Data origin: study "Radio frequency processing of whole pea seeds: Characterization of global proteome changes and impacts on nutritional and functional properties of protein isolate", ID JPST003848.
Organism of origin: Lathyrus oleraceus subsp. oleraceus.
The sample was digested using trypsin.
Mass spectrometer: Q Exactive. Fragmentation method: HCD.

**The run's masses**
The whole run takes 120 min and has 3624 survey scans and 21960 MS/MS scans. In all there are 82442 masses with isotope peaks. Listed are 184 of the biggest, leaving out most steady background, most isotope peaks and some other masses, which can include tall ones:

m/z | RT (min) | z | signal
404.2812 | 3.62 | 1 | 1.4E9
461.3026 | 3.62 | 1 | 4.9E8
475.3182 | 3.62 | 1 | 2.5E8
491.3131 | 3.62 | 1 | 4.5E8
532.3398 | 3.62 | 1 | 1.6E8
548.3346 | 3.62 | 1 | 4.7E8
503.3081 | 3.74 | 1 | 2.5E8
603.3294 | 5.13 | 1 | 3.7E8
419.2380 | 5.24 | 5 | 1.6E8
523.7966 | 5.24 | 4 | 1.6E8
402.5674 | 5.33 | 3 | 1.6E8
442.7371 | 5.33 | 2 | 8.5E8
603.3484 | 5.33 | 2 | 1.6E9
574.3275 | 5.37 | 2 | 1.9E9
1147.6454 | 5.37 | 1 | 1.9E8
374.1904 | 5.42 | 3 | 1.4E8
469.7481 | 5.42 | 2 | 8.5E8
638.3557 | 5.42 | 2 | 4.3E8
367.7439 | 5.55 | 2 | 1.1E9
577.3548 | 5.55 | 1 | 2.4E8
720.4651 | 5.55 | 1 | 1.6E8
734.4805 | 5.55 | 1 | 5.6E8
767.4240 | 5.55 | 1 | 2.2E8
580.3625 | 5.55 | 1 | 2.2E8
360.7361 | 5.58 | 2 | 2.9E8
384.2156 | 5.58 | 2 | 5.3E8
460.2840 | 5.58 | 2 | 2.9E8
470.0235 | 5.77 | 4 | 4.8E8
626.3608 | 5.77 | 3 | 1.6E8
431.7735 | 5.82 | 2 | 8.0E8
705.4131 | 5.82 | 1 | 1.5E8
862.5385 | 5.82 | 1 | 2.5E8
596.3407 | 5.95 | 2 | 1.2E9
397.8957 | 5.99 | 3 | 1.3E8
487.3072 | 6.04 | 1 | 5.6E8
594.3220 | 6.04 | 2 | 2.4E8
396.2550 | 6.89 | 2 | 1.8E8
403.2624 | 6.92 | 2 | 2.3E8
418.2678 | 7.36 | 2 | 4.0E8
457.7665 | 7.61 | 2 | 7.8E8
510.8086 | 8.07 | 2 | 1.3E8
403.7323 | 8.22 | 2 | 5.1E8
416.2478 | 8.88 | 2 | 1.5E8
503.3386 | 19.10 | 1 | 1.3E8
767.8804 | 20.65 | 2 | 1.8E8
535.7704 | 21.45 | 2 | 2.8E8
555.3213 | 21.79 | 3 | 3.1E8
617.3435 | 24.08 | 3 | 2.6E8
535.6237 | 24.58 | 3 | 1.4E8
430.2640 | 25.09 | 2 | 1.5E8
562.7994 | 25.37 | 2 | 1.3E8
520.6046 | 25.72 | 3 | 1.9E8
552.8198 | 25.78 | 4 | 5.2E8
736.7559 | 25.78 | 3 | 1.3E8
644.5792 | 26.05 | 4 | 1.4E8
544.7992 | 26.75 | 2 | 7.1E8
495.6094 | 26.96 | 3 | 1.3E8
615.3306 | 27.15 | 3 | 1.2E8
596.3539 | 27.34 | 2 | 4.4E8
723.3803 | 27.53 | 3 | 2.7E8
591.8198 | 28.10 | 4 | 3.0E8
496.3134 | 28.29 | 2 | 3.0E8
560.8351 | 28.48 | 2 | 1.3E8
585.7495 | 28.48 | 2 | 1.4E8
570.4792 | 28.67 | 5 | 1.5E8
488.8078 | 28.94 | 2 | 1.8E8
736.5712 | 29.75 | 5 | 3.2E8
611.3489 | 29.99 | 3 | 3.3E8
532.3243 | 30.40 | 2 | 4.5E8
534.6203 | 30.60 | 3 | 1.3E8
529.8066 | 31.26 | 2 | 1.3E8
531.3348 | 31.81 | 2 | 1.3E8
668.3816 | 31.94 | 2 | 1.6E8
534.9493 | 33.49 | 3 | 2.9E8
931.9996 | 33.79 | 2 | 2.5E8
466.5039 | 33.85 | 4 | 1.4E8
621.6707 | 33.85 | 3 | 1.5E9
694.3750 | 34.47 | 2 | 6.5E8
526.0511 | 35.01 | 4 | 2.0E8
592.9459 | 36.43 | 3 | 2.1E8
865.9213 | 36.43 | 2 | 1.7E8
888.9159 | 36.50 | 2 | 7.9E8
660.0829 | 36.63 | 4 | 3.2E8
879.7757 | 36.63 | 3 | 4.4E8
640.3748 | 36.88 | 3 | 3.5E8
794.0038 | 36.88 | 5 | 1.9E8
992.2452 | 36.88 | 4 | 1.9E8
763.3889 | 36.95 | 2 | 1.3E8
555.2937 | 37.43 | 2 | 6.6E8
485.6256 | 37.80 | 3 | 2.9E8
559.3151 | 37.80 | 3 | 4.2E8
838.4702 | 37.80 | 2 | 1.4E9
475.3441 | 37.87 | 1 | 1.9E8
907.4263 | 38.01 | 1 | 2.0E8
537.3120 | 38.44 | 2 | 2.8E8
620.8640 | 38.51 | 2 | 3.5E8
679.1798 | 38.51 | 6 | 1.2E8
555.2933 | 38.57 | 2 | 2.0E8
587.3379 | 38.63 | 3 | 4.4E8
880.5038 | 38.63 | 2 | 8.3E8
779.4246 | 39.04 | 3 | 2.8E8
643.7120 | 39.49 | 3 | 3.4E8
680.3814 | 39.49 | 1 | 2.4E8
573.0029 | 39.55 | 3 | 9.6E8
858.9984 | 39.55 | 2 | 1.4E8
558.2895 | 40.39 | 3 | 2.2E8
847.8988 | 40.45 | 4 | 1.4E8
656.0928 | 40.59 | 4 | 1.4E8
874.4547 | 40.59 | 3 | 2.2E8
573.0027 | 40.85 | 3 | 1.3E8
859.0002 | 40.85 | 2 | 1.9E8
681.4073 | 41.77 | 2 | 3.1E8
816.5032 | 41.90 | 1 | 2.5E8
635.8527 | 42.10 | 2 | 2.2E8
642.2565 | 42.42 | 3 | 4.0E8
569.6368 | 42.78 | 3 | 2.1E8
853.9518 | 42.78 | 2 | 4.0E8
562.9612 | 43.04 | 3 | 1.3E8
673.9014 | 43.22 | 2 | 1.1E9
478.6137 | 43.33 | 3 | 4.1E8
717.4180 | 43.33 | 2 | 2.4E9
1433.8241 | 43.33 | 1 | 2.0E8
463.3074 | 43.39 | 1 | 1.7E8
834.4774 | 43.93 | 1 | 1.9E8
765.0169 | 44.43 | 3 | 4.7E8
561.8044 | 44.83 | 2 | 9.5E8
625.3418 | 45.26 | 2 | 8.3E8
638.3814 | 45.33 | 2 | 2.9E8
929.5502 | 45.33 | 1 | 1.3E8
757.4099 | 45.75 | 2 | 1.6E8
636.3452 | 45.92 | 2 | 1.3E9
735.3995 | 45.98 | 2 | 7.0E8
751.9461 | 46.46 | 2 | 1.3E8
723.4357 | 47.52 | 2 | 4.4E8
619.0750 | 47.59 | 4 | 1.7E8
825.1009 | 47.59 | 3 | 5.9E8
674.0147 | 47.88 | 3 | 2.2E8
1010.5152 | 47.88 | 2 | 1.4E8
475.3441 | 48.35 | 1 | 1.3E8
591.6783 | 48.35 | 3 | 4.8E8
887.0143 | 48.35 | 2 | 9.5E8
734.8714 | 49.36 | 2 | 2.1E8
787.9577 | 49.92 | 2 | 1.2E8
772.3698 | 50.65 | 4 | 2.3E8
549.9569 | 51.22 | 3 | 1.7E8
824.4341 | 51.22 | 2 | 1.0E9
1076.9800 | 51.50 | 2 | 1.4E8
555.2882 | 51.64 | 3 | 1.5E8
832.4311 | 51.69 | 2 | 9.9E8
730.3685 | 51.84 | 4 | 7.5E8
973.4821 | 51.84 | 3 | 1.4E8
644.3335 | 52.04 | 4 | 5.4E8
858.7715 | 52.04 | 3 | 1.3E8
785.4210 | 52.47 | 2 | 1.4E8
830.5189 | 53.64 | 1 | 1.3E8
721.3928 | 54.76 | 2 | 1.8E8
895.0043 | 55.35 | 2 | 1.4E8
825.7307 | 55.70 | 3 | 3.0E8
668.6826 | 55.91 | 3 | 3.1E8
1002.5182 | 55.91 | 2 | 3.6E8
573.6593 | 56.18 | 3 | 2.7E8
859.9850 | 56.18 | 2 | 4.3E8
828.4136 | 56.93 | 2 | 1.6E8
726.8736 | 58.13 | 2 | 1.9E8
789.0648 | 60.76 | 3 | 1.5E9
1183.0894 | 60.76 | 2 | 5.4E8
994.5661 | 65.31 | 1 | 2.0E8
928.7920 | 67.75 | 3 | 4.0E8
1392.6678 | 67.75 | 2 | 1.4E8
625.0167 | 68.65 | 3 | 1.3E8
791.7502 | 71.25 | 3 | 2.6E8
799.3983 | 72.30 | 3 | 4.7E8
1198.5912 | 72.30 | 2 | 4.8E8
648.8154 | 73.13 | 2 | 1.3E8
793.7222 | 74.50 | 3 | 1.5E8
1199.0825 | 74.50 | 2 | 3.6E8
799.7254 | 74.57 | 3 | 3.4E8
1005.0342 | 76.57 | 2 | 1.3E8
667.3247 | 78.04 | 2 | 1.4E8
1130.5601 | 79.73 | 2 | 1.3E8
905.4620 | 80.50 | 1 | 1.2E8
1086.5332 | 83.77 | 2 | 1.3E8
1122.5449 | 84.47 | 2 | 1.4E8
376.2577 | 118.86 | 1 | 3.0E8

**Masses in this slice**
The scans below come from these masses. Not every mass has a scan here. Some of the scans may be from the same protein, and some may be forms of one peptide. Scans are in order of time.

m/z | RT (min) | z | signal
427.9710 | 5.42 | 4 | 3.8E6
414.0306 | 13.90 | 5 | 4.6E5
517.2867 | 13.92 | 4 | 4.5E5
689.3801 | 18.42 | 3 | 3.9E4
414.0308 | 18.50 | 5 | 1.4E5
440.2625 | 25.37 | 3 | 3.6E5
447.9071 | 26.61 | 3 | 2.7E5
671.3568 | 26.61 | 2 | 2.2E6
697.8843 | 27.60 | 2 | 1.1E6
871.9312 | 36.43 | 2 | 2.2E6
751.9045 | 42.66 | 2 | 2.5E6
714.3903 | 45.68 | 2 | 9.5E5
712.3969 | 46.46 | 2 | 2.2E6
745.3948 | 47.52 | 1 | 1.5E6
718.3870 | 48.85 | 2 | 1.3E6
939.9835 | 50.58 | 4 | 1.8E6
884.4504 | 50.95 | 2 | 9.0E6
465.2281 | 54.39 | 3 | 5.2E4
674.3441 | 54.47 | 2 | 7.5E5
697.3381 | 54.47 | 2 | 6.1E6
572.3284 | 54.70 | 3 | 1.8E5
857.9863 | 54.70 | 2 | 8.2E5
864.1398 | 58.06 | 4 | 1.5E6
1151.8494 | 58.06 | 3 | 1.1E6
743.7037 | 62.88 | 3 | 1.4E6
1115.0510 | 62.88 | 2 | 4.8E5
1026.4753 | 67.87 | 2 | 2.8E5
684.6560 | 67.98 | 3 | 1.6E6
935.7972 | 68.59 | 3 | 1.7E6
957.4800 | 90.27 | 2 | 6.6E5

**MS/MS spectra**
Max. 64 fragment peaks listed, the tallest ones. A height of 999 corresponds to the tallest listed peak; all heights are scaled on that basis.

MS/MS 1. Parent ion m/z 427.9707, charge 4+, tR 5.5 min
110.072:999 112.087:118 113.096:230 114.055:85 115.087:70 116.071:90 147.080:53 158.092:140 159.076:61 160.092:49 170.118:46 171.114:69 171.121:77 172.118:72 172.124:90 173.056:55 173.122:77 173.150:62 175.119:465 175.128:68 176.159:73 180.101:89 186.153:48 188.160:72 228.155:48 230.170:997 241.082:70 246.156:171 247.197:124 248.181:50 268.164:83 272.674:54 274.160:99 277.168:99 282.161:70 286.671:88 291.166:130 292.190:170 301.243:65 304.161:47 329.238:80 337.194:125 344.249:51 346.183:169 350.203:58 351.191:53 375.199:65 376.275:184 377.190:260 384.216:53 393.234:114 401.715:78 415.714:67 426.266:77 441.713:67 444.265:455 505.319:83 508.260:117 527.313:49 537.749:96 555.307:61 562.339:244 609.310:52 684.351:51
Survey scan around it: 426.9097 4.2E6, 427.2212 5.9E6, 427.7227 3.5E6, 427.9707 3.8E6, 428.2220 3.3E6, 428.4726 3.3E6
Shortlist:
1. [TMT6plex]-VDHGDEQHGEK[TMT6plex], 0.98
Ion assignments: 376.275 [y(1)]; 505.319 [y(2)]; 562.339 [y(3)]; 350.203 [y(4)^2]; 329.238 [b(1)]; 444.265 [b(2)]; 291.166 [b(3)^2]; 377.190 [b(5)^2]; 441.713 [b(6)^2]; 282.161 [b(3)-18^2]; 301.243 [a(1)]; 110.072 [imm. H]; 230.170 [cleaved tag]

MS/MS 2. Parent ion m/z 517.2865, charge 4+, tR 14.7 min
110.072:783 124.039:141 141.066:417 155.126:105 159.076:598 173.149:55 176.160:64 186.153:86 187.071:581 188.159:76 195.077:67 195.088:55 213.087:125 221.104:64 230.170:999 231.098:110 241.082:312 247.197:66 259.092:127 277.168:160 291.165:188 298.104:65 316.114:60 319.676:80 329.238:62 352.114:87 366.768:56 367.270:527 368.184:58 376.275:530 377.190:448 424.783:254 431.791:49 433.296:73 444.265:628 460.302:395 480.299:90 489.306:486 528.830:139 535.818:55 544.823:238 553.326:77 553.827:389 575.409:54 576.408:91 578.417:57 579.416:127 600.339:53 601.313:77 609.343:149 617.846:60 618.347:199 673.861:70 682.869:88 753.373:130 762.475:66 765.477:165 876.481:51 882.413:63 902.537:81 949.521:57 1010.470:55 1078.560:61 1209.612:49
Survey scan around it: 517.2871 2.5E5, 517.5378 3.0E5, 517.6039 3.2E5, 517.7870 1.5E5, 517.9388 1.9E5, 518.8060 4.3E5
Relative to scan 1, this peptide measures about 357.26 Da heavier. Recurring here: scan 1's b(1), b(2), b(3)^2, b(5)^2 and y(1). Shifted by that mass, divided by the ion's charge: scan 1's y(4)^2 to 528.830 (y(5)^2 here).
Shortlist:
1. [TMT6plex]-VDHGDEQHGEK[TMT6plex]K[TMT6plex], 0.99
Ion assignments: 376.275 [y(1)]; 367.270 [y(2)^2]; 431.791 [y(3)^2]; 460.302 [y(4)^2]; 528.830 [y(5)^2]; 329.238 [b(1)]; 444.265 [b(2)]; 291.165 [b(3)^2]; 319.676 [b(4)^2]; 753.373 [b(5)]; 377.190 [b(5)^2]; 882.413 [b(6)]; 1010.470 [b(7)]; 368.184 [b(5)-18^2]; 553.326 [a(3)]; 110.072 [imm. H]; 230.170 [cleaved tag]

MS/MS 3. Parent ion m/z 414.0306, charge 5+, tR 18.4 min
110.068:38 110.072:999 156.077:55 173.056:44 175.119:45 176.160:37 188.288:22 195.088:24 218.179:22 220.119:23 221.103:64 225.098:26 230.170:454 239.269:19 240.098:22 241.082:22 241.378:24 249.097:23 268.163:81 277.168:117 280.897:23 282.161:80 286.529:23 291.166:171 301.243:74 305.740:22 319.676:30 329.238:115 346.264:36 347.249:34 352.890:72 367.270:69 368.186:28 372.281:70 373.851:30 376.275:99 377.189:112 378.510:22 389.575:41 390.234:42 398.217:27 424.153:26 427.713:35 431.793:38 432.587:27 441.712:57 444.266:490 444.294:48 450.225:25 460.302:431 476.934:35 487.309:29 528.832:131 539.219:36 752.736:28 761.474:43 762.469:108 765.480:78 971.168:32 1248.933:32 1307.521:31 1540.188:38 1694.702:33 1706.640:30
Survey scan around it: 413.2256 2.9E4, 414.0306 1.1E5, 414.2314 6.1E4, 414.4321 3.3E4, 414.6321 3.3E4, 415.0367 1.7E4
Same neutral mass as scan 2, at another charge, but 4 min later. Recurring here: that scan's b(3)^2, b(4)^2, b(5)^2, y(1), y(2)^2, y(3)^2, y(4)^2 and y(5)^2.
Shortlist:
1. [TMT6plex]-VDHGDEQHGEK[TMT6plex]K[TMT6plex], 0.99
Ion assignments: 376.275 [y(1)]; 367.270 [y(2)^2]; 431.793 [y(3)^2]; 460.302 [y(4)^2]; 528.832 [y(5)^2]; 352.890 [y(5)^3]; 476.934 [y(8)^3]; 329.238 [b(1)]; 444.266 [b(2)]; 291.166 [b(3)^2]; 319.676 [b(4)^2]; 377.189 [b(5)^2]; 441.712 [b(6)^2]; 282.161 [b(3)-18^2]; 368.186 [b(5)-18^2]; 301.243 [a(1)]; 173.056 [internal GD]; 195.088 [internal HG]; 487.309 [internal EK[TMT6plex]]; 110.072 [imm. H]; 230.170 [cleaved tag]

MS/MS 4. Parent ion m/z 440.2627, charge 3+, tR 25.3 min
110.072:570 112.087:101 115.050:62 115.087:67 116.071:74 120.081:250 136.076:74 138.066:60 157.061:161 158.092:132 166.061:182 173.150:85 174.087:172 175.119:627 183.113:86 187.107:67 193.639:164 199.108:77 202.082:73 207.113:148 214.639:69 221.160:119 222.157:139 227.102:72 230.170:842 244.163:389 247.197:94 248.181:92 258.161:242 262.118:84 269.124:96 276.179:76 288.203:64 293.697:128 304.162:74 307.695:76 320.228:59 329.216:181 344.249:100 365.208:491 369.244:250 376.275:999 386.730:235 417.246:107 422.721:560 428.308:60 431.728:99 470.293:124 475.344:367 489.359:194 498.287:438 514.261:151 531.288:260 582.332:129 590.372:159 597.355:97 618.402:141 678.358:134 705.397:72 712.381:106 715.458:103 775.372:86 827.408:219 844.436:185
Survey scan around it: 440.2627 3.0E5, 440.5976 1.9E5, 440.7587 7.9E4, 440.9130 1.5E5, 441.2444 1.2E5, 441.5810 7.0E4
Shortlist:
1. [TMT6plex]-REVDDVK[TMT6plex], 0.99
Ion assignments: 376.275 [y(1)]; 475.344 [y(2)]; 590.372 [y(3)]; 705.397 [y(4)]; 193.639 [b(1)^2]; 258.161 [b(2)^2]; 307.695 [b(3)^2]; 365.208 [b(4)^2]; 844.436 [b(5)]; 422.721 [b(5)^2]; 498.287 [b(2)-17]; 597.355 [b(3)-17]; 712.381 [b(4)-17]; 827.408 [b(5)-17]; 112.087 [imm. R-17]; 230.170 [cleaved tag]

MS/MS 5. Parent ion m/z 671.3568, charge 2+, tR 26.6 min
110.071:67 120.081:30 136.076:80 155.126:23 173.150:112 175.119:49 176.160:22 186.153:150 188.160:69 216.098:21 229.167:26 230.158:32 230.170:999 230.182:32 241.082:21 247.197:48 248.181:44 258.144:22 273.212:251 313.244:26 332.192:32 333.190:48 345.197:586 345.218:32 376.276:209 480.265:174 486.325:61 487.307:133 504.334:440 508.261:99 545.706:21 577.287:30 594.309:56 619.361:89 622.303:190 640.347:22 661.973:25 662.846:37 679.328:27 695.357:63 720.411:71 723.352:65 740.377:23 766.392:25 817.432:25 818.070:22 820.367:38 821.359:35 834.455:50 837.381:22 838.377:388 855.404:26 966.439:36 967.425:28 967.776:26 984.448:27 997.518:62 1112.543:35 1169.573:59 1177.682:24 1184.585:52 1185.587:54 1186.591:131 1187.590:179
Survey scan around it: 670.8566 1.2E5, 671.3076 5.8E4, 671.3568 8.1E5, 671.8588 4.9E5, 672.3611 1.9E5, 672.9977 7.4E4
Shortlist:
1. [TMT6plex]-DYNTDQK[TMT6plex], 0.99
Ion assignments: 376.276 [y(1)]; 504.334 [y(2)]; 619.361 [y(3)]; 720.411 [y(4)]; 834.455 [y(5)]; 997.518 [y(6)]; 345.197 [b(1)]; 508.261 [b(2)]; 622.303 [b(3)]; 723.352 [b(4)]; 838.377 [b(5)]; 966.439 [b(6)]; 486.325 [y(2)-18]; 487.307 [y(2)-17]; 817.432 [y(5)-17]; 820.367 [b(5)-18]; 821.359 [b(5)-17]; 480.265 [a(2)]; 594.309 [a(3)]; 695.357 [a(4)]; 662.846 [precursor-17^2]; 216.098 [internal NT]; 136.076 [imm. Y]; 230.170 [cleaved tag]

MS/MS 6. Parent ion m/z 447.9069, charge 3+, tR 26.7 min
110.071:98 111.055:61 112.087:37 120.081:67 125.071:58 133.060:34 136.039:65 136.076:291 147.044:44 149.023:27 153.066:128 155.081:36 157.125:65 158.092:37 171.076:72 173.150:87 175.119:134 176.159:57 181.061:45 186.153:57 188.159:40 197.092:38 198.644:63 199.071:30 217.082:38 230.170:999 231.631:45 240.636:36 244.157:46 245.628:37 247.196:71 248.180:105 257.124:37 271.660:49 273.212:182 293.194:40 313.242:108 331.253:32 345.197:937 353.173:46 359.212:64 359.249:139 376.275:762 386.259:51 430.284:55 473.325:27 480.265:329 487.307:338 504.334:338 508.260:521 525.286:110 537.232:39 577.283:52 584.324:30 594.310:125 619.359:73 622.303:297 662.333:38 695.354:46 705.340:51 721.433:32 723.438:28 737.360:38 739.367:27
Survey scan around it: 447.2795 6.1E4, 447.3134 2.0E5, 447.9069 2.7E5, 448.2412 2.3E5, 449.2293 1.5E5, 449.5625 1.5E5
Same neutral mass as scan 5, in a different charge state and at about the same time. Shared peaks include that scan's b(1), b(2), b(3), y(1), y(2) and y(3).
Shortlist:
1. [TMT6plex]-DYNTDQK[TMT6plex], 0.95
Ion assignments: 376.275 [y(1)]; 504.334 [y(2)]; 619.359 [y(3)]; 345.197 [b(1)]; 508.260 [b(2)]; 622.303 [b(3)]; 359.249 [y(1)-17]; 487.307 [y(2)-17]; 244.157 [y(2)-17^2]; 705.340 [b(4)-18]; 480.265 [a(2)]; 594.310 [a(3)]; 199.071 [internal TD-18]; 217.082 [internal TD]; 136.076 [imm. Y]; 230.170 [cleaved tag]

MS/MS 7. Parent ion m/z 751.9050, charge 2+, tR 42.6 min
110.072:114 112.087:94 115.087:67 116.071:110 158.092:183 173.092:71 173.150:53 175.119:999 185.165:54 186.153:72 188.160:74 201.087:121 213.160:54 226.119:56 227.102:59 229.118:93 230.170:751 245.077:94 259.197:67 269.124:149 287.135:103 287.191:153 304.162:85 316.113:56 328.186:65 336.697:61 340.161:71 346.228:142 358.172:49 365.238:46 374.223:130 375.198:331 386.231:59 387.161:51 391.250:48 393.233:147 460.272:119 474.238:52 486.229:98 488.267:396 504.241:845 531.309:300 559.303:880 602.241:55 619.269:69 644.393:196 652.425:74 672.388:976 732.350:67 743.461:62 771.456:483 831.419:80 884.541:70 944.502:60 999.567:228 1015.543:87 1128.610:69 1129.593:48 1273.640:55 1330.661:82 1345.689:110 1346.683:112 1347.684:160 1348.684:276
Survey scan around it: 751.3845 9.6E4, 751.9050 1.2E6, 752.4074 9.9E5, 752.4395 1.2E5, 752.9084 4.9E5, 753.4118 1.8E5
Shortlist:
1. [TMT6plex]-GSNALVLDEAER, 0.99
Ion assignments: 175.119 [y(1)]; 304.162 [y(2)]; 375.198 [y(3)]; 504.241 [y(4)]; 619.269 [y(5)]; 732.350 [y(6)]; 831.419 [y(7)]; 944.502 [y(8)]; 1015.543 [y(9)]; 1129.593 [y(10)]; 287.191 [b(1)]; 374.223 [b(2)]; 488.267 [b(3)]; 559.303 [b(4)]; 672.388 [b(5)]; 771.456 [b(6)]; 884.541 [b(7)]; 999.567 [b(8)]; 1128.610 [b(9)]; 158.092 [y(1)-17]; 287.135 [y(2)-17]; 358.172 [y(3)-17]; 486.229 [y(4)-18]; 602.241 [y(5)-17]; 259.197 [a(1)]; 346.228 [a(2)]; 460.272 [a(3)]; 531.309 [a(4)]; 644.393 [a(5)]; 743.461 [a(6)]; 173.092 [internal EA-28]; 185.165 [internal LV-28]; 201.087 [internal EA]; 213.160 [internal LV]; 229.118 [internal LD]; 245.077 [internal DE]; 316.113 [internal DEA]; 328.186 [internal VLD]; 112.087 [imm. R-17]; 230.170 [cleaved tag]

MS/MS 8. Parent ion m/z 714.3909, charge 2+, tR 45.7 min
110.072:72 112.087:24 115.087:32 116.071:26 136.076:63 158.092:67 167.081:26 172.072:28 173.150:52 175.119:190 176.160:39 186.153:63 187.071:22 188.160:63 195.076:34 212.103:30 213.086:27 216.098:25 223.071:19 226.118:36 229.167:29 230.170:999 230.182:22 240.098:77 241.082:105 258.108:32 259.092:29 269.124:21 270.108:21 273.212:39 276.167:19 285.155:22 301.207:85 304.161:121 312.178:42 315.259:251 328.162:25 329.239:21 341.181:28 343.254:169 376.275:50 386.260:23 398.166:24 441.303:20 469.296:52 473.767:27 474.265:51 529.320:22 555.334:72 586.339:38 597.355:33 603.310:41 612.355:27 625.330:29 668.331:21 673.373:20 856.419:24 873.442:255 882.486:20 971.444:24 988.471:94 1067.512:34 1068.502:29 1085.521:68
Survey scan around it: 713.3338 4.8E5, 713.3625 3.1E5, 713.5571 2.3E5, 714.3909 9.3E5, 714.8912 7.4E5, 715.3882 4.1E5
Shortlist:
1. [TMT6plex]-IPN[Deamidated]GVNGIEER, 0.99
Ion assignments: 175.119 [y(1)]; 304.161 [y(2)]; 603.310 [y(5)]; 873.442 [y(8)]; 988.471 [y(9)]; 1085.521 [y(10)]; 343.254 [b(1)]; 555.334 [b(3)]; 612.355 [b(4)]; 882.486 [b(7)]; 158.092 [y(1)-17]; 856.419 [y(8)-17]; 971.444 [y(9)-17]; 1067.512 [y(10)-18]; 1068.502 [y(10)-17]; 315.259 [a(1)]; 270.108 [internal PN[Deamidated]G]; 285.155 [internal NGI]; 328.162 [internal GVNG]; 112.087 [imm. R-17]; 230.170 [cleaved tag]

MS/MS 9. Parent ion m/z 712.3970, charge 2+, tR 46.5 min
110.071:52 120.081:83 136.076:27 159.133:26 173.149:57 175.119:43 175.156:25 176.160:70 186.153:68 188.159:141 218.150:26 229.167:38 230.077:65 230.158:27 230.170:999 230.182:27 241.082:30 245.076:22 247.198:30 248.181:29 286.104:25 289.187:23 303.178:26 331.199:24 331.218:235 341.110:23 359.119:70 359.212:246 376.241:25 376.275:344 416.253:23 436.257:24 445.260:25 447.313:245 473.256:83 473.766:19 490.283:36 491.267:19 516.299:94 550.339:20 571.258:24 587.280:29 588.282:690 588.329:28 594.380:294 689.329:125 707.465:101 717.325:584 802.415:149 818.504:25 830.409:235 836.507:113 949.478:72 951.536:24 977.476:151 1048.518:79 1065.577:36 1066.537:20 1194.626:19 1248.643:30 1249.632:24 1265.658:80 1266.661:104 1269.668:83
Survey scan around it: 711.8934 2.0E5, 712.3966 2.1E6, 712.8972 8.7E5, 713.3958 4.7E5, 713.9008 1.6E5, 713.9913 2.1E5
Shortlist:
1. [TMT6plex]-ENDEIFAK[TMT6plex], 0.99
Ion assignments: 376.275 [y(1)]; 447.313 [y(2)]; 594.380 [y(3)]; 707.465 [y(4)]; 836.507 [y(5)]; 951.536 [y(6)]; 1065.577 [y(7)]; 359.212 [b(1)]; 473.256 [b(2)]; 588.282 [b(3)]; 717.325 [b(4)]; 830.409 [b(5)]; 977.476 [b(6)]; 1048.518 [b(7)]; 818.504 [y(5)-18]; 571.258 [b(3)-17]; 331.218 [a(1)]; 445.260 [a(2)]; 689.329 [a(4)]; 802.415 [a(5)]; 949.478 [a(6)]; 230.077 [internal ND]; 245.076 [internal DE]; 341.110 [internal NDE-18]; 359.119 [internal NDE]; 120.081 [imm. F]; 230.170 [cleaved tag]

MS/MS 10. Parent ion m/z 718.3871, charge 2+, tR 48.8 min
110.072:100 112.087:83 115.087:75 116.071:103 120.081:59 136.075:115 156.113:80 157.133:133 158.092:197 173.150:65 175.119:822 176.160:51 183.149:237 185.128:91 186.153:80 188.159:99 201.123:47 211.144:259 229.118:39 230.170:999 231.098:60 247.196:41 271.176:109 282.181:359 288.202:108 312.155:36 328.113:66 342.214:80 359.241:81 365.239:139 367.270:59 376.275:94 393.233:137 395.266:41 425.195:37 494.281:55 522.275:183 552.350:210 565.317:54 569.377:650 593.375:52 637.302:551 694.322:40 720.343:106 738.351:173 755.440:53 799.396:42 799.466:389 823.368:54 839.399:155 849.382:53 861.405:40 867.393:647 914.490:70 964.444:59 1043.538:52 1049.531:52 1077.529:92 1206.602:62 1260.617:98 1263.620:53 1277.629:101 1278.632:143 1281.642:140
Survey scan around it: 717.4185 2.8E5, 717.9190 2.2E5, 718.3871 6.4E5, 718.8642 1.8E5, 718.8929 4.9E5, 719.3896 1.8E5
Shortlist:
1. [TMT6plex]-YEDTEPLALR, 0.99
Ion assignments: 175.119 [y(1)]; 288.202 [y(2)]; 359.241 [y(3)]; 569.377 [y(5)]; 799.466 [y(7)]; 914.490 [y(8)]; 1043.538 [y(9)]; 393.233 [b(1)]; 522.275 [b(2)]; 637.302 [b(3)]; 738.351 [b(4)]; 867.393 [b(5)]; 964.444 [b(6)]; 1077.529 [b(7)]; 158.092 [y(1)-17]; 271.176 [y(2)-17]; 342.214 [y(3)-17]; 552.350 [y(5)-17]; 720.343 [b(4)-18]; 849.382 [b(5)-18]; 365.239 [a(1)]; 494.281 [a(2)]; 839.399 [a(5)]; 1049.531 [a(7)]; 157.133 [internal LA-28]; 183.149 [internal PL-28]; 185.128 [internal LA]; 211.144 [internal PL]; 231.098 [internal TE]; 282.181 [internal PLA]; 395.266 [internal PLAL]; 112.087 [imm. R-17]; 136.075 [imm. Y]; 230.170 [cleaved tag]

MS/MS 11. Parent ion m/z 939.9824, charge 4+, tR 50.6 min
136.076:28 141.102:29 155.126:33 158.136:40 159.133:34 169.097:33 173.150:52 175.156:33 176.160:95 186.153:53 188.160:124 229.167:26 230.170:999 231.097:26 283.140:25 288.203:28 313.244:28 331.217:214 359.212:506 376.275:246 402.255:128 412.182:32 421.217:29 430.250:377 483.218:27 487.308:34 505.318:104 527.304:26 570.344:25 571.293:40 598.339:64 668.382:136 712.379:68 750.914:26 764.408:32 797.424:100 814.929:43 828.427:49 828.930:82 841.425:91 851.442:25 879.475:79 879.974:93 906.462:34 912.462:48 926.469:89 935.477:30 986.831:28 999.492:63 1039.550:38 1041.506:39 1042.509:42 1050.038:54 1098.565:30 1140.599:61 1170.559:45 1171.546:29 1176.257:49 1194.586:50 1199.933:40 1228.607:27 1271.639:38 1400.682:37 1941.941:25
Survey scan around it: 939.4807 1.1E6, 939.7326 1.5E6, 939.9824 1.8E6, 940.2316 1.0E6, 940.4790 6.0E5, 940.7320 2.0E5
Shortlist:
1. [TMT6plex]-EAPANEAEEK[TMT6plex]EPEDK[TMT6plex]EMTLEEYEK[TMT6plex] via the M+2 peak, 0.99
Ion assignments: 376.275 [y(1)]; 505.318 [y(2)]; 668.382 [y(3)]; 797.424 [y(4)]; 926.469 [y(5)]; 1039.550 [y(6)]; 1140.599 [y(7)]; 1271.639 [y(8)]; 1400.682 [y(9)]; 879.475 [y(10)^2]; 1050.038 [y(13)^2]; 359.212 [b(1)]; 430.250 [b(2)]; 527.304 [b(3)]; 598.339 [b(4)]; 712.379 [b(5)]; 841.425 [b(6)]; 912.462 [b(7)]; 1041.506 [b(8)]; 764.408 [b(10)^2]; 828.930 [b(11)^2]; 999.492 [b(14)^2]; 986.831 [b(20)^3]; 487.308 [y(2)-18]; 331.217 [a(1)]; 402.255 [a(2)]; 570.344 [a(4)]; 141.102 [internal AP-28]; 169.097 [internal AP]; 283.140 [internal PAN]; 412.182 [internal PANE]; 483.218 [internal PANEA]; 828.427 [internal PEDK[TMT6plex]E]; 136.076 [imm. Y]; 230.170 [cleaved tag]; 879.974 [y(10)^2+i]; 1042.509 [b(8)+i]

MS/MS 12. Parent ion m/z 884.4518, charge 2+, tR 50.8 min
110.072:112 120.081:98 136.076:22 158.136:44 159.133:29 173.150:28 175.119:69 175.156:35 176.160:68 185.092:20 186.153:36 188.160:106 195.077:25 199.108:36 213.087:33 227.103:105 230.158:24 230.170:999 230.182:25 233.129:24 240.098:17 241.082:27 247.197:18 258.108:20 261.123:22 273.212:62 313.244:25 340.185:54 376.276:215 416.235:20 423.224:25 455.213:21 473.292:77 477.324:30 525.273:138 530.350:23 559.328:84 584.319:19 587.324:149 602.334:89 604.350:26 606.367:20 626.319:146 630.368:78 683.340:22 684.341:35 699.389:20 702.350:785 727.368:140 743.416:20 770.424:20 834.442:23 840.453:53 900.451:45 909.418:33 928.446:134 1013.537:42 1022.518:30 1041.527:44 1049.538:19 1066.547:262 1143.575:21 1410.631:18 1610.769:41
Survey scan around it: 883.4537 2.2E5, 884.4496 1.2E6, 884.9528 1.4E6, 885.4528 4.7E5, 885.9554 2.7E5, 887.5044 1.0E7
Shortlist: unknown

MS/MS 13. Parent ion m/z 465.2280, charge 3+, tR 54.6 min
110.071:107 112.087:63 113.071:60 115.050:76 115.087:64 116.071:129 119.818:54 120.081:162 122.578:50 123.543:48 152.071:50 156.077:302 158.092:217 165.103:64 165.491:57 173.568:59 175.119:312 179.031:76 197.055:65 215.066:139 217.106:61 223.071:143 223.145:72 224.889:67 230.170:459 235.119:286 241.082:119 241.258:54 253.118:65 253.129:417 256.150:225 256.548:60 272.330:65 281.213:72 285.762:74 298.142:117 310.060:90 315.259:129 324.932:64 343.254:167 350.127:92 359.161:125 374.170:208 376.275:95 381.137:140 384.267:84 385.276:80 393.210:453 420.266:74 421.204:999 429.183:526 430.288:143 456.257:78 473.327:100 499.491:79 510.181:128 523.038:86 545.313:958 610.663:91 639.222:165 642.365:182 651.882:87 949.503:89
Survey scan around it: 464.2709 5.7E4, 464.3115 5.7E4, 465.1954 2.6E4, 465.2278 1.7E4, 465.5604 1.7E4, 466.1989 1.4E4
Shortlist:
1. [+229.1629]-ISDPLEEGC[+45.9877]R, 0.90
Ion assignments: 175.119 [y(1)]; 381.137 [y(3)]; 510.181 [y(4)]; 639.222 [y(5)]; 343.254 [b(1)]; 430.288 [b(2)]; 545.313 [b(3)]; 642.365 [b(4)]; 158.092 [y(1)-17]; 315.259 [a(1)]; 112.087 [imm. R-17]; 230.170 [cleaved tag]

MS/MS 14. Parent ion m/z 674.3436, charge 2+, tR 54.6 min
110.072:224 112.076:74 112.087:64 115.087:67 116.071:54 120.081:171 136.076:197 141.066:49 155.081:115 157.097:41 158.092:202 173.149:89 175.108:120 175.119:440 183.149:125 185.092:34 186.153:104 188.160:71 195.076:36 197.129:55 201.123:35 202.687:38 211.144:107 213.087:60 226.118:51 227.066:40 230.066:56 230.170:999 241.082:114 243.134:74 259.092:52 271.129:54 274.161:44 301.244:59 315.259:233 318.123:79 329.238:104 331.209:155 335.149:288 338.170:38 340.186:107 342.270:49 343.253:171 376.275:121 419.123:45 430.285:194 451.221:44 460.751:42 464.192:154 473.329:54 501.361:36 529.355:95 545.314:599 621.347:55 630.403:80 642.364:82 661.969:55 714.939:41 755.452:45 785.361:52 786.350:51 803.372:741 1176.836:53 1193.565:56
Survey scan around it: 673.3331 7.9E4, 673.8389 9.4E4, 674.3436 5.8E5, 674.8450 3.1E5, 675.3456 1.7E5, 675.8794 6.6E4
Compared with scan 13, this peptide measures about 45.99 Da lighter. Shared peaks include that scan's b(1), b(2), b(3), b(4) and y(1). Moved by the same mass: that scan's y(3) to 335.149, y(4) to 464.192.
Shortlist:
1. [+229.1629]-ISDPLEEGCR, 0.90
Ion assignments: 175.119 [y(1)]; 335.149 [y(3)]; 464.192 [y(4)]; 803.372 [y(7)]; 343.253 [b(1)]; 430.285 [b(2)]; 545.314 [b(3)]; 642.364 [b(4)]; 755.452 [b(5)]; 158.092 [y(1)-17]; 318.123 [y(3)-17]; 785.361 [y(7)-18]; 786.350 [y(7)-17]; 315.259 [a(1)]; 183.149 [internal PL-28]; 185.092 [internal DP-28]; 211.144 [internal PL]; 213.087 [internal DP]; 241.082 [internal EE-18]; 243.134 [internal LE]; 259.092 [internal EE]; 340.186 [internal PLE]; 419.123 [internal EEGC]; 112.087 [imm. R-17]; 230.170 [cleaved tag]

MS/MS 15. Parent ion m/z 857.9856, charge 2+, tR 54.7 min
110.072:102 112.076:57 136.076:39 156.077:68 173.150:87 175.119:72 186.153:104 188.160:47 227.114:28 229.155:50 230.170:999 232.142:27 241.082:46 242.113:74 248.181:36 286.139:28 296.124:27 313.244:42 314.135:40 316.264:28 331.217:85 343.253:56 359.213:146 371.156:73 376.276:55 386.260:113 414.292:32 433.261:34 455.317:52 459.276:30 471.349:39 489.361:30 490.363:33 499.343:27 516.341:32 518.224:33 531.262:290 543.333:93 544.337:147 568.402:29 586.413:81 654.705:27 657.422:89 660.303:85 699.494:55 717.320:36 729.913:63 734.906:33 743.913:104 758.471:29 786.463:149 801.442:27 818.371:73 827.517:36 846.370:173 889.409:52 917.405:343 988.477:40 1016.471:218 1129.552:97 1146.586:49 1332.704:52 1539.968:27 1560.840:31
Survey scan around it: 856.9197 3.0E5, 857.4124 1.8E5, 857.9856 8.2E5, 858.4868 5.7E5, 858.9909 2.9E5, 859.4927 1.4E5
Shortlist:
1. [TMT6plex]-EGDEGEAVIK[TMT6plex]PL, 0.99
Ion assignments: 229.155 [y(2)]; 586.413 [y(3)]; 699.494 [y(4)]; 359.213 [b(1)]; 531.262 [b(3)]; 660.303 [b(4)]; 717.320 [b(5)]; 846.370 [b(6)]; 917.405 [b(7)]; 1016.471 [b(8)]; 1129.552 [b(9)]; 743.913 [b(10)^2]; 568.402 [y(3)-18]; 734.906 [b(10)-18^2]; 331.217 [a(1)]; 818.371 [a(6)]; 889.409 [a(7)]; 988.477 [a(8)]; 230.170 [cleaved tag]

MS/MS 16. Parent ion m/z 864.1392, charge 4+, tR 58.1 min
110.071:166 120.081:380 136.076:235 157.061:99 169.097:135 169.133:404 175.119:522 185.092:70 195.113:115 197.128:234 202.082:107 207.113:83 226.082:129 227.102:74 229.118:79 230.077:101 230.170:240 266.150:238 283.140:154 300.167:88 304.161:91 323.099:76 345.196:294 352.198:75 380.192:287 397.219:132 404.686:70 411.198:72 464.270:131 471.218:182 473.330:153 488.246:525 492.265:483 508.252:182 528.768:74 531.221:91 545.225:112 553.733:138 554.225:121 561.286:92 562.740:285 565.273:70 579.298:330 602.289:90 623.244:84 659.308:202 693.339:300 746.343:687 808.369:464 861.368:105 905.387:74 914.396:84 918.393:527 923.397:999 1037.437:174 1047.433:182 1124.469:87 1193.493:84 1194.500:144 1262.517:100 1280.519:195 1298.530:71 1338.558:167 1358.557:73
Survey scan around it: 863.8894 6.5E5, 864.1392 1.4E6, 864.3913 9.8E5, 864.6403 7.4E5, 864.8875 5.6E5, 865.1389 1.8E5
Shortlist:
1. [TMT6plex]-DFSNDDNSSSLPVPPANQGSFEGDSGNPSER via the M+1 peak, 0.95
Ion assignments: 175.119 [y(1)]; 304.161 [y(2)]; 488.246 [y(4)]; 602.289 [y(5)]; 659.308 [y(6)]; 746.343 [y(7)]; 861.368 [y(8)]; 918.393 [y(9)]; 1047.433 [y(10)]; 1194.500 [y(11)]; 1338.558 [y(13)]; 345.196 [b(1)]; 492.265 [b(2)]; 579.298 [b(3)]; 693.339 [b(4)]; 808.369 [b(5)]; 923.397 [b(6)]; 1037.437 [b(7)]; 1124.469 [b(8)]; 1298.530 [b(10)]; 471.218 [y(4)-17]; 914.396 [y(18)-18^2]; 561.286 [b(3)-18]; 905.387 [b(6)-18]; 1193.493 [b(9)-18]; 1280.519 [b(10)-18]; 464.270 [a(2)]; 169.097 [internal PA]; 169.133 [internal PV-28]; 185.092 [internal PS]; 195.113 [internal PP]; 197.128 [internal PV]; 202.082 [internal SN]; 230.077 [internal ND]; 266.150 [internal PPA]; 283.140 [internal PAN]; 380.192 [internal PPAN]; 411.198 [internal PANQ]; 508.252 [internal PPANQ]; 565.273 [internal PPANQG]; 120.081 [imm. F]; 230.170 [cleaved tag]

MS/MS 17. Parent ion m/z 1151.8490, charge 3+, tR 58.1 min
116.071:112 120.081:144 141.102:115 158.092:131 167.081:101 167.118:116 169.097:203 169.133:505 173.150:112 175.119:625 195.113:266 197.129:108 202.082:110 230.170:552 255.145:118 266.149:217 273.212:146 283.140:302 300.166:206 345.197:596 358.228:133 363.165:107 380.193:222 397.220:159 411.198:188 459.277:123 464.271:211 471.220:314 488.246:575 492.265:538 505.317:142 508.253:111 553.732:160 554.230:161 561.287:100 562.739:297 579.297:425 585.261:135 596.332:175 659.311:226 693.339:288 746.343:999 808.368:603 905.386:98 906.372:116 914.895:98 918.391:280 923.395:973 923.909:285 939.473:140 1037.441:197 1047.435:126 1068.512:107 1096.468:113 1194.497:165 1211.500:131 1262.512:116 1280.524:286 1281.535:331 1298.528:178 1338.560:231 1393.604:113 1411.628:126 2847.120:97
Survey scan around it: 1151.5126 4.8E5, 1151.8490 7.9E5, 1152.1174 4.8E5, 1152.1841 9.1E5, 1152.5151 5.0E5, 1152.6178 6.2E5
Shortlist:
1. [TMT6plex]-DFSNDDNSSSLPVPPANQGSFEGDSGNPSER via the M+1 peak, 0.70
2. [TMT6plex]-DFSNDDNSSSLPVPPAN[Deamidated]QGSFEGDSGNPSER, 0.20
3. [TMT6plex]-DFSNDDNSSSLPVPPANQ[Deamidated]GSFEGDSGNPSER, 0.05
The extra dalton could be deamidation or an isotope peak.
Ion assignments (top candidate): 175.119 [y(1)]; 488.246 [y(4)]; 659.311 [y(6)]; 746.343 [y(7)]; 918.391 [y(9)]; 1047.435 [y(10)]; 1194.497 [y(11)]; 1281.535 [y(12)]; 1338.560 [y(13)]; 345.197 [b(1)]; 492.265 [b(2)]; 579.297 [b(3)]; 693.339 [b(4)]; 808.368 [b(5)]; 923.395 [b(6)]; 1037.441 [b(7)]; 1211.500 [b(9)]; 1298.528 [b(10)]; 1411.628 [b(11)]; 158.092 [y(1)-17]; 471.220 [y(4)-17]; 585.261 [y(5)-17]; 914.895 [y(18)-17^2]; 561.287 [b(3)-18]; 905.386 [b(6)-18]; 906.372 [b(6)-17]; 1280.524 [b(10)-18]; 1393.604 [b(11)-18]; 464.271 [a(2)]; 141.102 [internal PA-28]; 167.118 [internal PP-28]; 169.097 [internal PA]; 169.133 [internal PV-28]; 195.113 [internal PP]; 197.129 [internal PV]; 202.082 [internal SN]; 266.149 [internal PPA]; 283.140 [internal PAN]; 380.193 [internal PPAN]; 411.198 [internal PANQ]; 508.253 [internal PPANQ]; 120.081 [imm. F]; 230.170 [cleaved tag]

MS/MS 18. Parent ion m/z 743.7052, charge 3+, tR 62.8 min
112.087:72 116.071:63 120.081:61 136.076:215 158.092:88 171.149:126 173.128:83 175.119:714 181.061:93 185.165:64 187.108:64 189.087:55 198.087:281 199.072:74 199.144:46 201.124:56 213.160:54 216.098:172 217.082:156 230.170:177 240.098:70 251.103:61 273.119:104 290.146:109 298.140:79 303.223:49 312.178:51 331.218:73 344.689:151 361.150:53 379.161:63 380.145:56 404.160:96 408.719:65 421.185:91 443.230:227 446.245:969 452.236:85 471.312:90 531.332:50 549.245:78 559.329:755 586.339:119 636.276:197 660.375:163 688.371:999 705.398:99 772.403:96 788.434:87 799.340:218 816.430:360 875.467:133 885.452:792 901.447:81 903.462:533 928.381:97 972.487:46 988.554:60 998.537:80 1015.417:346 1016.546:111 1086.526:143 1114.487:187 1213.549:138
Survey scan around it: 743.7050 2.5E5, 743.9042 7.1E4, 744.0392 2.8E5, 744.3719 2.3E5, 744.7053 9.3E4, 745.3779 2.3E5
Shortlist:
1. [TMT6plex]-TDIEQSIVVSEYSQMDR, 0.99
Ion assignments: 175.119 [y(1)]; 290.146 [y(2)]; 421.185 [y(3)]; 549.245 [y(4)]; 636.276 [y(5)]; 799.340 [y(6)]; 928.381 [y(7)]; 1015.417 [y(8)]; 1114.487 [y(9)]; 1213.549 [y(10)]; 331.218 [b(1)]; 446.245 [b(2)]; 559.329 [b(3)]; 688.371 [b(4)]; 816.430 [b(5)]; 903.462 [b(6)]; 1016.546 [b(7)]; 158.092 [y(1)-17]; 273.119 [y(2)-17]; 404.160 [y(3)-17]; 885.452 [b(6)-18]; 998.537 [b(7)-18]; 303.223 [a(1)]; 531.332 [a(3)]; 660.375 [a(4)]; 788.434 [a(5)]; 875.467 [a(6)]; 988.554 [a(7)]; 171.149 [internal VV-28]; 173.128 [internal SI-28]; 185.165 [internal IV-28]; 187.108 [internal VS]; 189.087 [internal SE-28]; 198.087 [internal QS-18]; 199.072 [internal SE-18]; 199.144 [internal VV]; 201.124 [internal SI]; 213.160 [internal IV]; 216.098 [internal QS]; 217.082 [internal SE]; 251.103 [internal YS]; 361.150 [internal YSQ-18]; 379.161 [internal YSQ]; 380.145 [internal SEY]; 112.087 [imm. R-17]; 136.076 [imm. Y]; 230.170 [cleaved tag]

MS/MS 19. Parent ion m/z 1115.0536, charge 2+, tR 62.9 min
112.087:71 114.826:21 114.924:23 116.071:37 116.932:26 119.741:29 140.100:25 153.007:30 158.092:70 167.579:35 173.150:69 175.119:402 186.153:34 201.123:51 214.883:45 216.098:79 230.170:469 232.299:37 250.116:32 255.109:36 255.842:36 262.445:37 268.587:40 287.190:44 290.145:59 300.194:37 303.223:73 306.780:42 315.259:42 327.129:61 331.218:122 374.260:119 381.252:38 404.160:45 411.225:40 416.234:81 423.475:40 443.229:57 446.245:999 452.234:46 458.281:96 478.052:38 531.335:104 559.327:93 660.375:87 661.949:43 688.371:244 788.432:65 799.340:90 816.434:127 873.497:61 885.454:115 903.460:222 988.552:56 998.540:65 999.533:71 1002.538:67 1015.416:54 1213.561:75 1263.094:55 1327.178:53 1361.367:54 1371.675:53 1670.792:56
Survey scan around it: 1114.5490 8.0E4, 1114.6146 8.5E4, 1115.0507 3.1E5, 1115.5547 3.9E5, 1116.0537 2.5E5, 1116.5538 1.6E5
The same neutral mass as scan 18, in a different charge state and at about the same time. The peaks in common include that scan's b(4), b(5), b(6), y(1), y(2), y(6), y(8) and y(10).
Shortlist:
1. [TMT6plex]-TDIEQSIVVSEYSQMDR, 0.99
Ion assignments: 175.119 [y(1)]; 290.145 [y(2)]; 799.340 [y(6)]; 1015.416 [y(8)]; 1213.561 [y(10)]; 331.218 [b(1)]; 446.245 [b(2)]; 559.327 [b(3)]; 688.371 [b(4)]; 816.434 [b(5)]; 903.460 [b(6)]; 158.092 [y(1)-17]; 404.160 [y(3)-17]; 885.454 [b(6)-18]; 998.540 [b(7)-18]; 303.223 [a(1)]; 531.335 [a(3)]; 660.375 [a(4)]; 788.432 [a(5)]; 201.123 [internal SI]; 216.098 [internal QS]; 300.194 [internal SIV]; 112.087 [imm. R-17]; 230.170 [cleaved tag]

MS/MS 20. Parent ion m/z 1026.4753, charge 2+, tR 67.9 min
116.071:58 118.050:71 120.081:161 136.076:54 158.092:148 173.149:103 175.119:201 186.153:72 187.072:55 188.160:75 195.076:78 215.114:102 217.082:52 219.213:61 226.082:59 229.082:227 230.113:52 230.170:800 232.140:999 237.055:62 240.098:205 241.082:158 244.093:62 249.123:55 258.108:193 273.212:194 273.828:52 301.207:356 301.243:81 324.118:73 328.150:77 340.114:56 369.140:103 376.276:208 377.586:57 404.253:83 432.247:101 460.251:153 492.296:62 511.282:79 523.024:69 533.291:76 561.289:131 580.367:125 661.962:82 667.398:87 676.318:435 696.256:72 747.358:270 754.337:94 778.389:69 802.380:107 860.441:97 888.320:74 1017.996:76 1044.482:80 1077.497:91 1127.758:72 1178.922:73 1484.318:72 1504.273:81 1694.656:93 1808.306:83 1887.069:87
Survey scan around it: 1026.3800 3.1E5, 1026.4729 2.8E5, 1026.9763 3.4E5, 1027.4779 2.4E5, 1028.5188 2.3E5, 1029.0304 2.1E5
Shortlist:
1. [TMT6plex]-AMEDAIDSMNGIDLDGR, 0.90
Ion assignments: 175.119 [y(1)]; 232.140 [y(2)]; 460.251 [y(4)]; 1077.497 [y(10)]; 301.207 [b(1)]; 432.247 [b(2)]; 561.289 [b(3)]; 676.318 [b(4)]; 747.358 [b(5)]; 860.441 [b(6)]; 158.092 [y(1)-17]; 215.114 [y(2)-17]; 1044.482 [b(8)-18]; 273.212 [a(1)]; 404.253 [a(2)]; 533.291 [a(3)]; 187.072 [internal DA]; 230.170 [cleaved tag]

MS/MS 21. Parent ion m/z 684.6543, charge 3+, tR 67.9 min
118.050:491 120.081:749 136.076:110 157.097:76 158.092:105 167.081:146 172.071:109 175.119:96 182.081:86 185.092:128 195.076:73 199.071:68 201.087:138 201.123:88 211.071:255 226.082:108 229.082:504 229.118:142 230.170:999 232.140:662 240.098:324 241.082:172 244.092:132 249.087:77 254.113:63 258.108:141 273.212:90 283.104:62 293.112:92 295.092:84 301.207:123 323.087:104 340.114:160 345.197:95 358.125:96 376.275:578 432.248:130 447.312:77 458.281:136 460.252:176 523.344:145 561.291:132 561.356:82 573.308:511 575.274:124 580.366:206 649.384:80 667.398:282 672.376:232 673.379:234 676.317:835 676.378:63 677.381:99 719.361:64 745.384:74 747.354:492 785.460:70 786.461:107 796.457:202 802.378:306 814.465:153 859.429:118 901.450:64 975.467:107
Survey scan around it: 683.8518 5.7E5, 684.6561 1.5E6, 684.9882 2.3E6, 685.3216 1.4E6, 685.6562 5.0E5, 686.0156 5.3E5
Same neutral mass as scan 20, in a different charge state and at about the same time. The peaks in common include scan 20's b(1), b(2), b(3), b(4), b(5), y(1), y(2) and y(4).
Shortlist:
1. [TMT6plex]-AMEDAIDSMNGIDLDGR, 0.90
Ion assignments: 175.119 [y(1)]; 232.140 [y(2)]; 460.252 [y(4)]; 575.274 [y(5)]; 745.384 [y(7)]; 859.429 [y(8)]; 301.207 [b(1)]; 432.248 [b(2)]; 561.291 [b(3)]; 676.317 [b(4)]; 747.354 [b(5)]; 975.467 [b(7)]; 158.092 [y(1)-17]; 273.212 [a(1)]; 719.361 [a(5)]; 230.170 [cleaved tag]

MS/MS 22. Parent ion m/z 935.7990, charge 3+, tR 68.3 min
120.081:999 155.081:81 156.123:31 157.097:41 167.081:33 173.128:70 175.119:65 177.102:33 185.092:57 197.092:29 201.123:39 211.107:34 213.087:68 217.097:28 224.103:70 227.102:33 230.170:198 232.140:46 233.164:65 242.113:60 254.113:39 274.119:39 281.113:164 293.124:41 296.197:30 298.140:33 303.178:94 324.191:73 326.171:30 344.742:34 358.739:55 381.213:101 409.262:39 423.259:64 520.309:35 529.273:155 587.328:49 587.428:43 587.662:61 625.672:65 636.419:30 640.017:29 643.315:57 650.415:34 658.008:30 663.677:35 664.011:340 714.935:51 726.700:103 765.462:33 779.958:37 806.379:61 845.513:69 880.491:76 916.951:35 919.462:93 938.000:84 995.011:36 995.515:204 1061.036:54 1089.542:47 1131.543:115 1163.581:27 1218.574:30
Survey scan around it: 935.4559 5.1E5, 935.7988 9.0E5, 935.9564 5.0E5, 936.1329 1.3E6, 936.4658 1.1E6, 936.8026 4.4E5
Shortlist:
1. [TMT6plex]-K[TMT6plex]EEPK[TMT6plex]EESDDDMGFSLFD, 0.99
Ion assignments: 281.113 [y(2)]; 587.428 [b(1)]; 358.739 [b(2)^2]; 845.513 [b(3)]; 423.259 [b(3)^2]; 650.415 [b(5)^2]; 714.935 [b(6)^2]; 880.491 [b(9)^2]; 938.000 [b(10)^2]; 995.515 [b(11)^2]; 1061.036 [b(12)^2]; 1089.542 [b(13)^2]; 120.081 [imm. F]; 230.170 [cleaved tag]

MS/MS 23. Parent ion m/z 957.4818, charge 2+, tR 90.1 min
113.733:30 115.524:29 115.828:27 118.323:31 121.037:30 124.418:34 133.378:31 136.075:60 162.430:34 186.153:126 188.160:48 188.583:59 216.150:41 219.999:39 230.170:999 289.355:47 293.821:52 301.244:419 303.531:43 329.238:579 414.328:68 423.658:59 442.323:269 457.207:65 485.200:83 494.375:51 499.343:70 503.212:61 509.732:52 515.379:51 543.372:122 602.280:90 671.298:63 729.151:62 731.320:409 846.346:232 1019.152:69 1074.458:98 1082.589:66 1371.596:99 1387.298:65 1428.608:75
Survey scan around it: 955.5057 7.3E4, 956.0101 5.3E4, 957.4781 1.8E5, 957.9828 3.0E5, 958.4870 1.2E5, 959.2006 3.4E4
Shortlist:
1. [TMT6plex]-VLTPAEIDDYLGEVE with a sodium ion in place of a proton (+21.982 Da) (unlocalised), 0.40
Ion assignments: 731.320 [y(6)]; 846.346 [y(7)]; 1074.458 [y(9)]; 1371.596 [y(12)]; 329.238 [b(1)]; 442.323 [b(2)]; 543.372 [b(3)]; 301.244 [a(1)]; 414.328 [a(2)]; 515.379 [a(3)]; 485.200 [internal YLGE[Cation:Na]]; 136.075 [imm. Y]; 230.170 [cleaved tag]

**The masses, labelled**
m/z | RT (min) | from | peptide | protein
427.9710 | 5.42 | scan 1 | [TMT6plex]-VDHGDEQHGEK[TMT6plex] | Dhn3
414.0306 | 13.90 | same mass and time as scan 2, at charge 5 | [TMT6plex]-VDHGDEQHGEK[TMT6plex]K[TMT6plex] | Dhn3
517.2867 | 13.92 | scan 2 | [TMT6plex]-VDHGDEQHGEK[TMT6plex]K[TMT6plex] | Dhn3
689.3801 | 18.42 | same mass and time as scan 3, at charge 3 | [TMT6plex]-VDHGDEQHGEK[TMT6plex]K[TMT6plex] | Dhn3
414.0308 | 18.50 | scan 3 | [TMT6plex]-VDHGDEQHGEK[TMT6plex]K[TMT6plex] | Dhn3
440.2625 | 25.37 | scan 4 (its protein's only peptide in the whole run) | [TMT6plex]-REVDDVK[TMT6plex] | Coatomer subunit alpha (A0A9D4WCI4) (rests on one peptide)
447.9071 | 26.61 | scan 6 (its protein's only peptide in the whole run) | [TMT6plex]-DYNTDQK[TMT6plex] | Mitochondrial porin (A0A9D5BGC6) (rests on one peptide)
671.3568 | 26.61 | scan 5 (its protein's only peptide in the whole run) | [TMT6plex]-DYNTDQK[TMT6plex] | Mitochondrial porin (A0A9D5BGC6) (rests on one peptide)
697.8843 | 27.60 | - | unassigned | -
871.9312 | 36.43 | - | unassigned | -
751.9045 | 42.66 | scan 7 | [TMT6plex]-GSNALVLDEAER | T-complex protein 1 subunit delta (A0A9D4VFP7)
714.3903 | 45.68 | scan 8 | [TMT6plex]-IPN[Deamidated]GVNGIEER | dihydropyrimidinase (A0A9D4Y6S0)
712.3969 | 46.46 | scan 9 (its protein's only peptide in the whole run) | [TMT6plex]-ENDEIFAK[TMT6plex] | Hyaluronan/mRNA-binding protein domain-containing protein (A0A9D5AT22) (rests on one peptide)
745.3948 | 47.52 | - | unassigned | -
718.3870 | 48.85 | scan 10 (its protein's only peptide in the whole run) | [TMT6plex]-YEDTEPLALR | Uncharacterized protein (A0A9D5ACI6) (rests on one peptide)
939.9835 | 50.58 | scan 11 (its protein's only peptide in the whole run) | [TMT6plex]-EAPANEAEEK[TMT6plex]EPEDK[TMT6plex]EMTLEEYEK[TMT6plex] via the M+2 peak | Hyaluronan/mRNA-binding protein domain-containing protein (A0A9D5AT22) (rests on one peptide)
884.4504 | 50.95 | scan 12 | unassigned | -
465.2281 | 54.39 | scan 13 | [+229.1629]-ISDPLEEGC[+45.9877]R | AMADH2 (or a close relative)
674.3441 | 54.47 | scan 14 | [+229.1629]-ISDPLEEGCR | AMADH2 (or a close relative)
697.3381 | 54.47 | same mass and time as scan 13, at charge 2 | [+229.1629]-ISDPLEEGC[+45.9877]R | AMADH2 (or a close relative)
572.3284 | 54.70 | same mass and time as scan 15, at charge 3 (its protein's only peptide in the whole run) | [TMT6plex]-EGDEGEAVIK[TMT6plex]PL | Universal stress protein phos34 (A0A9D5ASI6) (rests on one peptide)
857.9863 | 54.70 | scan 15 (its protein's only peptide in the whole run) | [TMT6plex]-EGDEGEAVIK[TMT6plex]PL | Universal stress protein phos34 (A0A9D5ASI6) (rests on one peptide)
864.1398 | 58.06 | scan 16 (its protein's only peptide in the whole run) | [TMT6plex]-DFSNDDNSSSLPVPPANQGSFEGDSGNPSER via the M+1 peak | Hyaluronan/mRNA-binding protein domain-containing protein (A0A9D5AT22) (rests on one peptide)
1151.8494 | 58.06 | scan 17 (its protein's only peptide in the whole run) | [TMT6plex]-DFSNDDNSSSLPVPPANQGSFEGDSGNPSER via the M+1 peak (uncertain) | Hyaluronan/mRNA-binding protein domain-containing protein (A0A9D5AT22) (rests on one peptide)
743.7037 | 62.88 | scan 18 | [TMT6plex]-TDIEQSIVVSEYSQMDR | T-complex protein 1 subunit delta (A0A9D4VFP7)
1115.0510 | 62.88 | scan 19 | [TMT6plex]-TDIEQSIVVSEYSQMDR | T-complex protein 1 subunit delta (A0A9D4VFP7)
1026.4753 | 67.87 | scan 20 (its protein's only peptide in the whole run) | [TMT6plex]-AMEDAIDSMNGIDLDGR | Glycine-rich RNA-binding protein rz1a (A0A9D4VL16) (rests on one peptide)
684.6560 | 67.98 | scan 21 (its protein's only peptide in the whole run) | [TMT6plex]-AMEDAIDSMNGIDLDGR | Glycine-rich RNA-binding protein rz1a (A0A9D4VL16) (rests on one peptide)
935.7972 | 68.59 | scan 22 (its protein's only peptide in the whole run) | [TMT6plex]-K[TMT6plex]EEPK[TMT6plex]EESDDDMGFSLFD | 60S acidic ribosomal protein P1 (A0A9D4XNN1) (rests on one peptide)
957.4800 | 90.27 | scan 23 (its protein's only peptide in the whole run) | [TMT6plex]-VLTPAEIDDYLGEVE + a sodium ion in place of a proton (+21.982 Da) (site open) (only a guess) | Proteasome subunit alpha type (A0A9D4YJD4), if the peptide is right (rests on one peptide)

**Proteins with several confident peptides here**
- Scans 1, 2 and 3: 2 peptides of Dehydrin 3 (Dhn3, O04118). These scans cover residues 168-179 of its 198 residues.
- Scans 7, 18 and 19: 2 peptides of T-complex protein 1 subunit delta (KIW84_070236, A0A9D4VFP7). These scans cover residues 250-266 and 383-394 of its 530 residues.
- Scans 9, 11, 16 and 17: 3 peptides of Hyaluronan/mRNA-binding protein domain-containing protein (KIW84_046335, A0A9D5AT22). These scans cover residues 100-130, 229-252 and 287-294 of its 378 residues.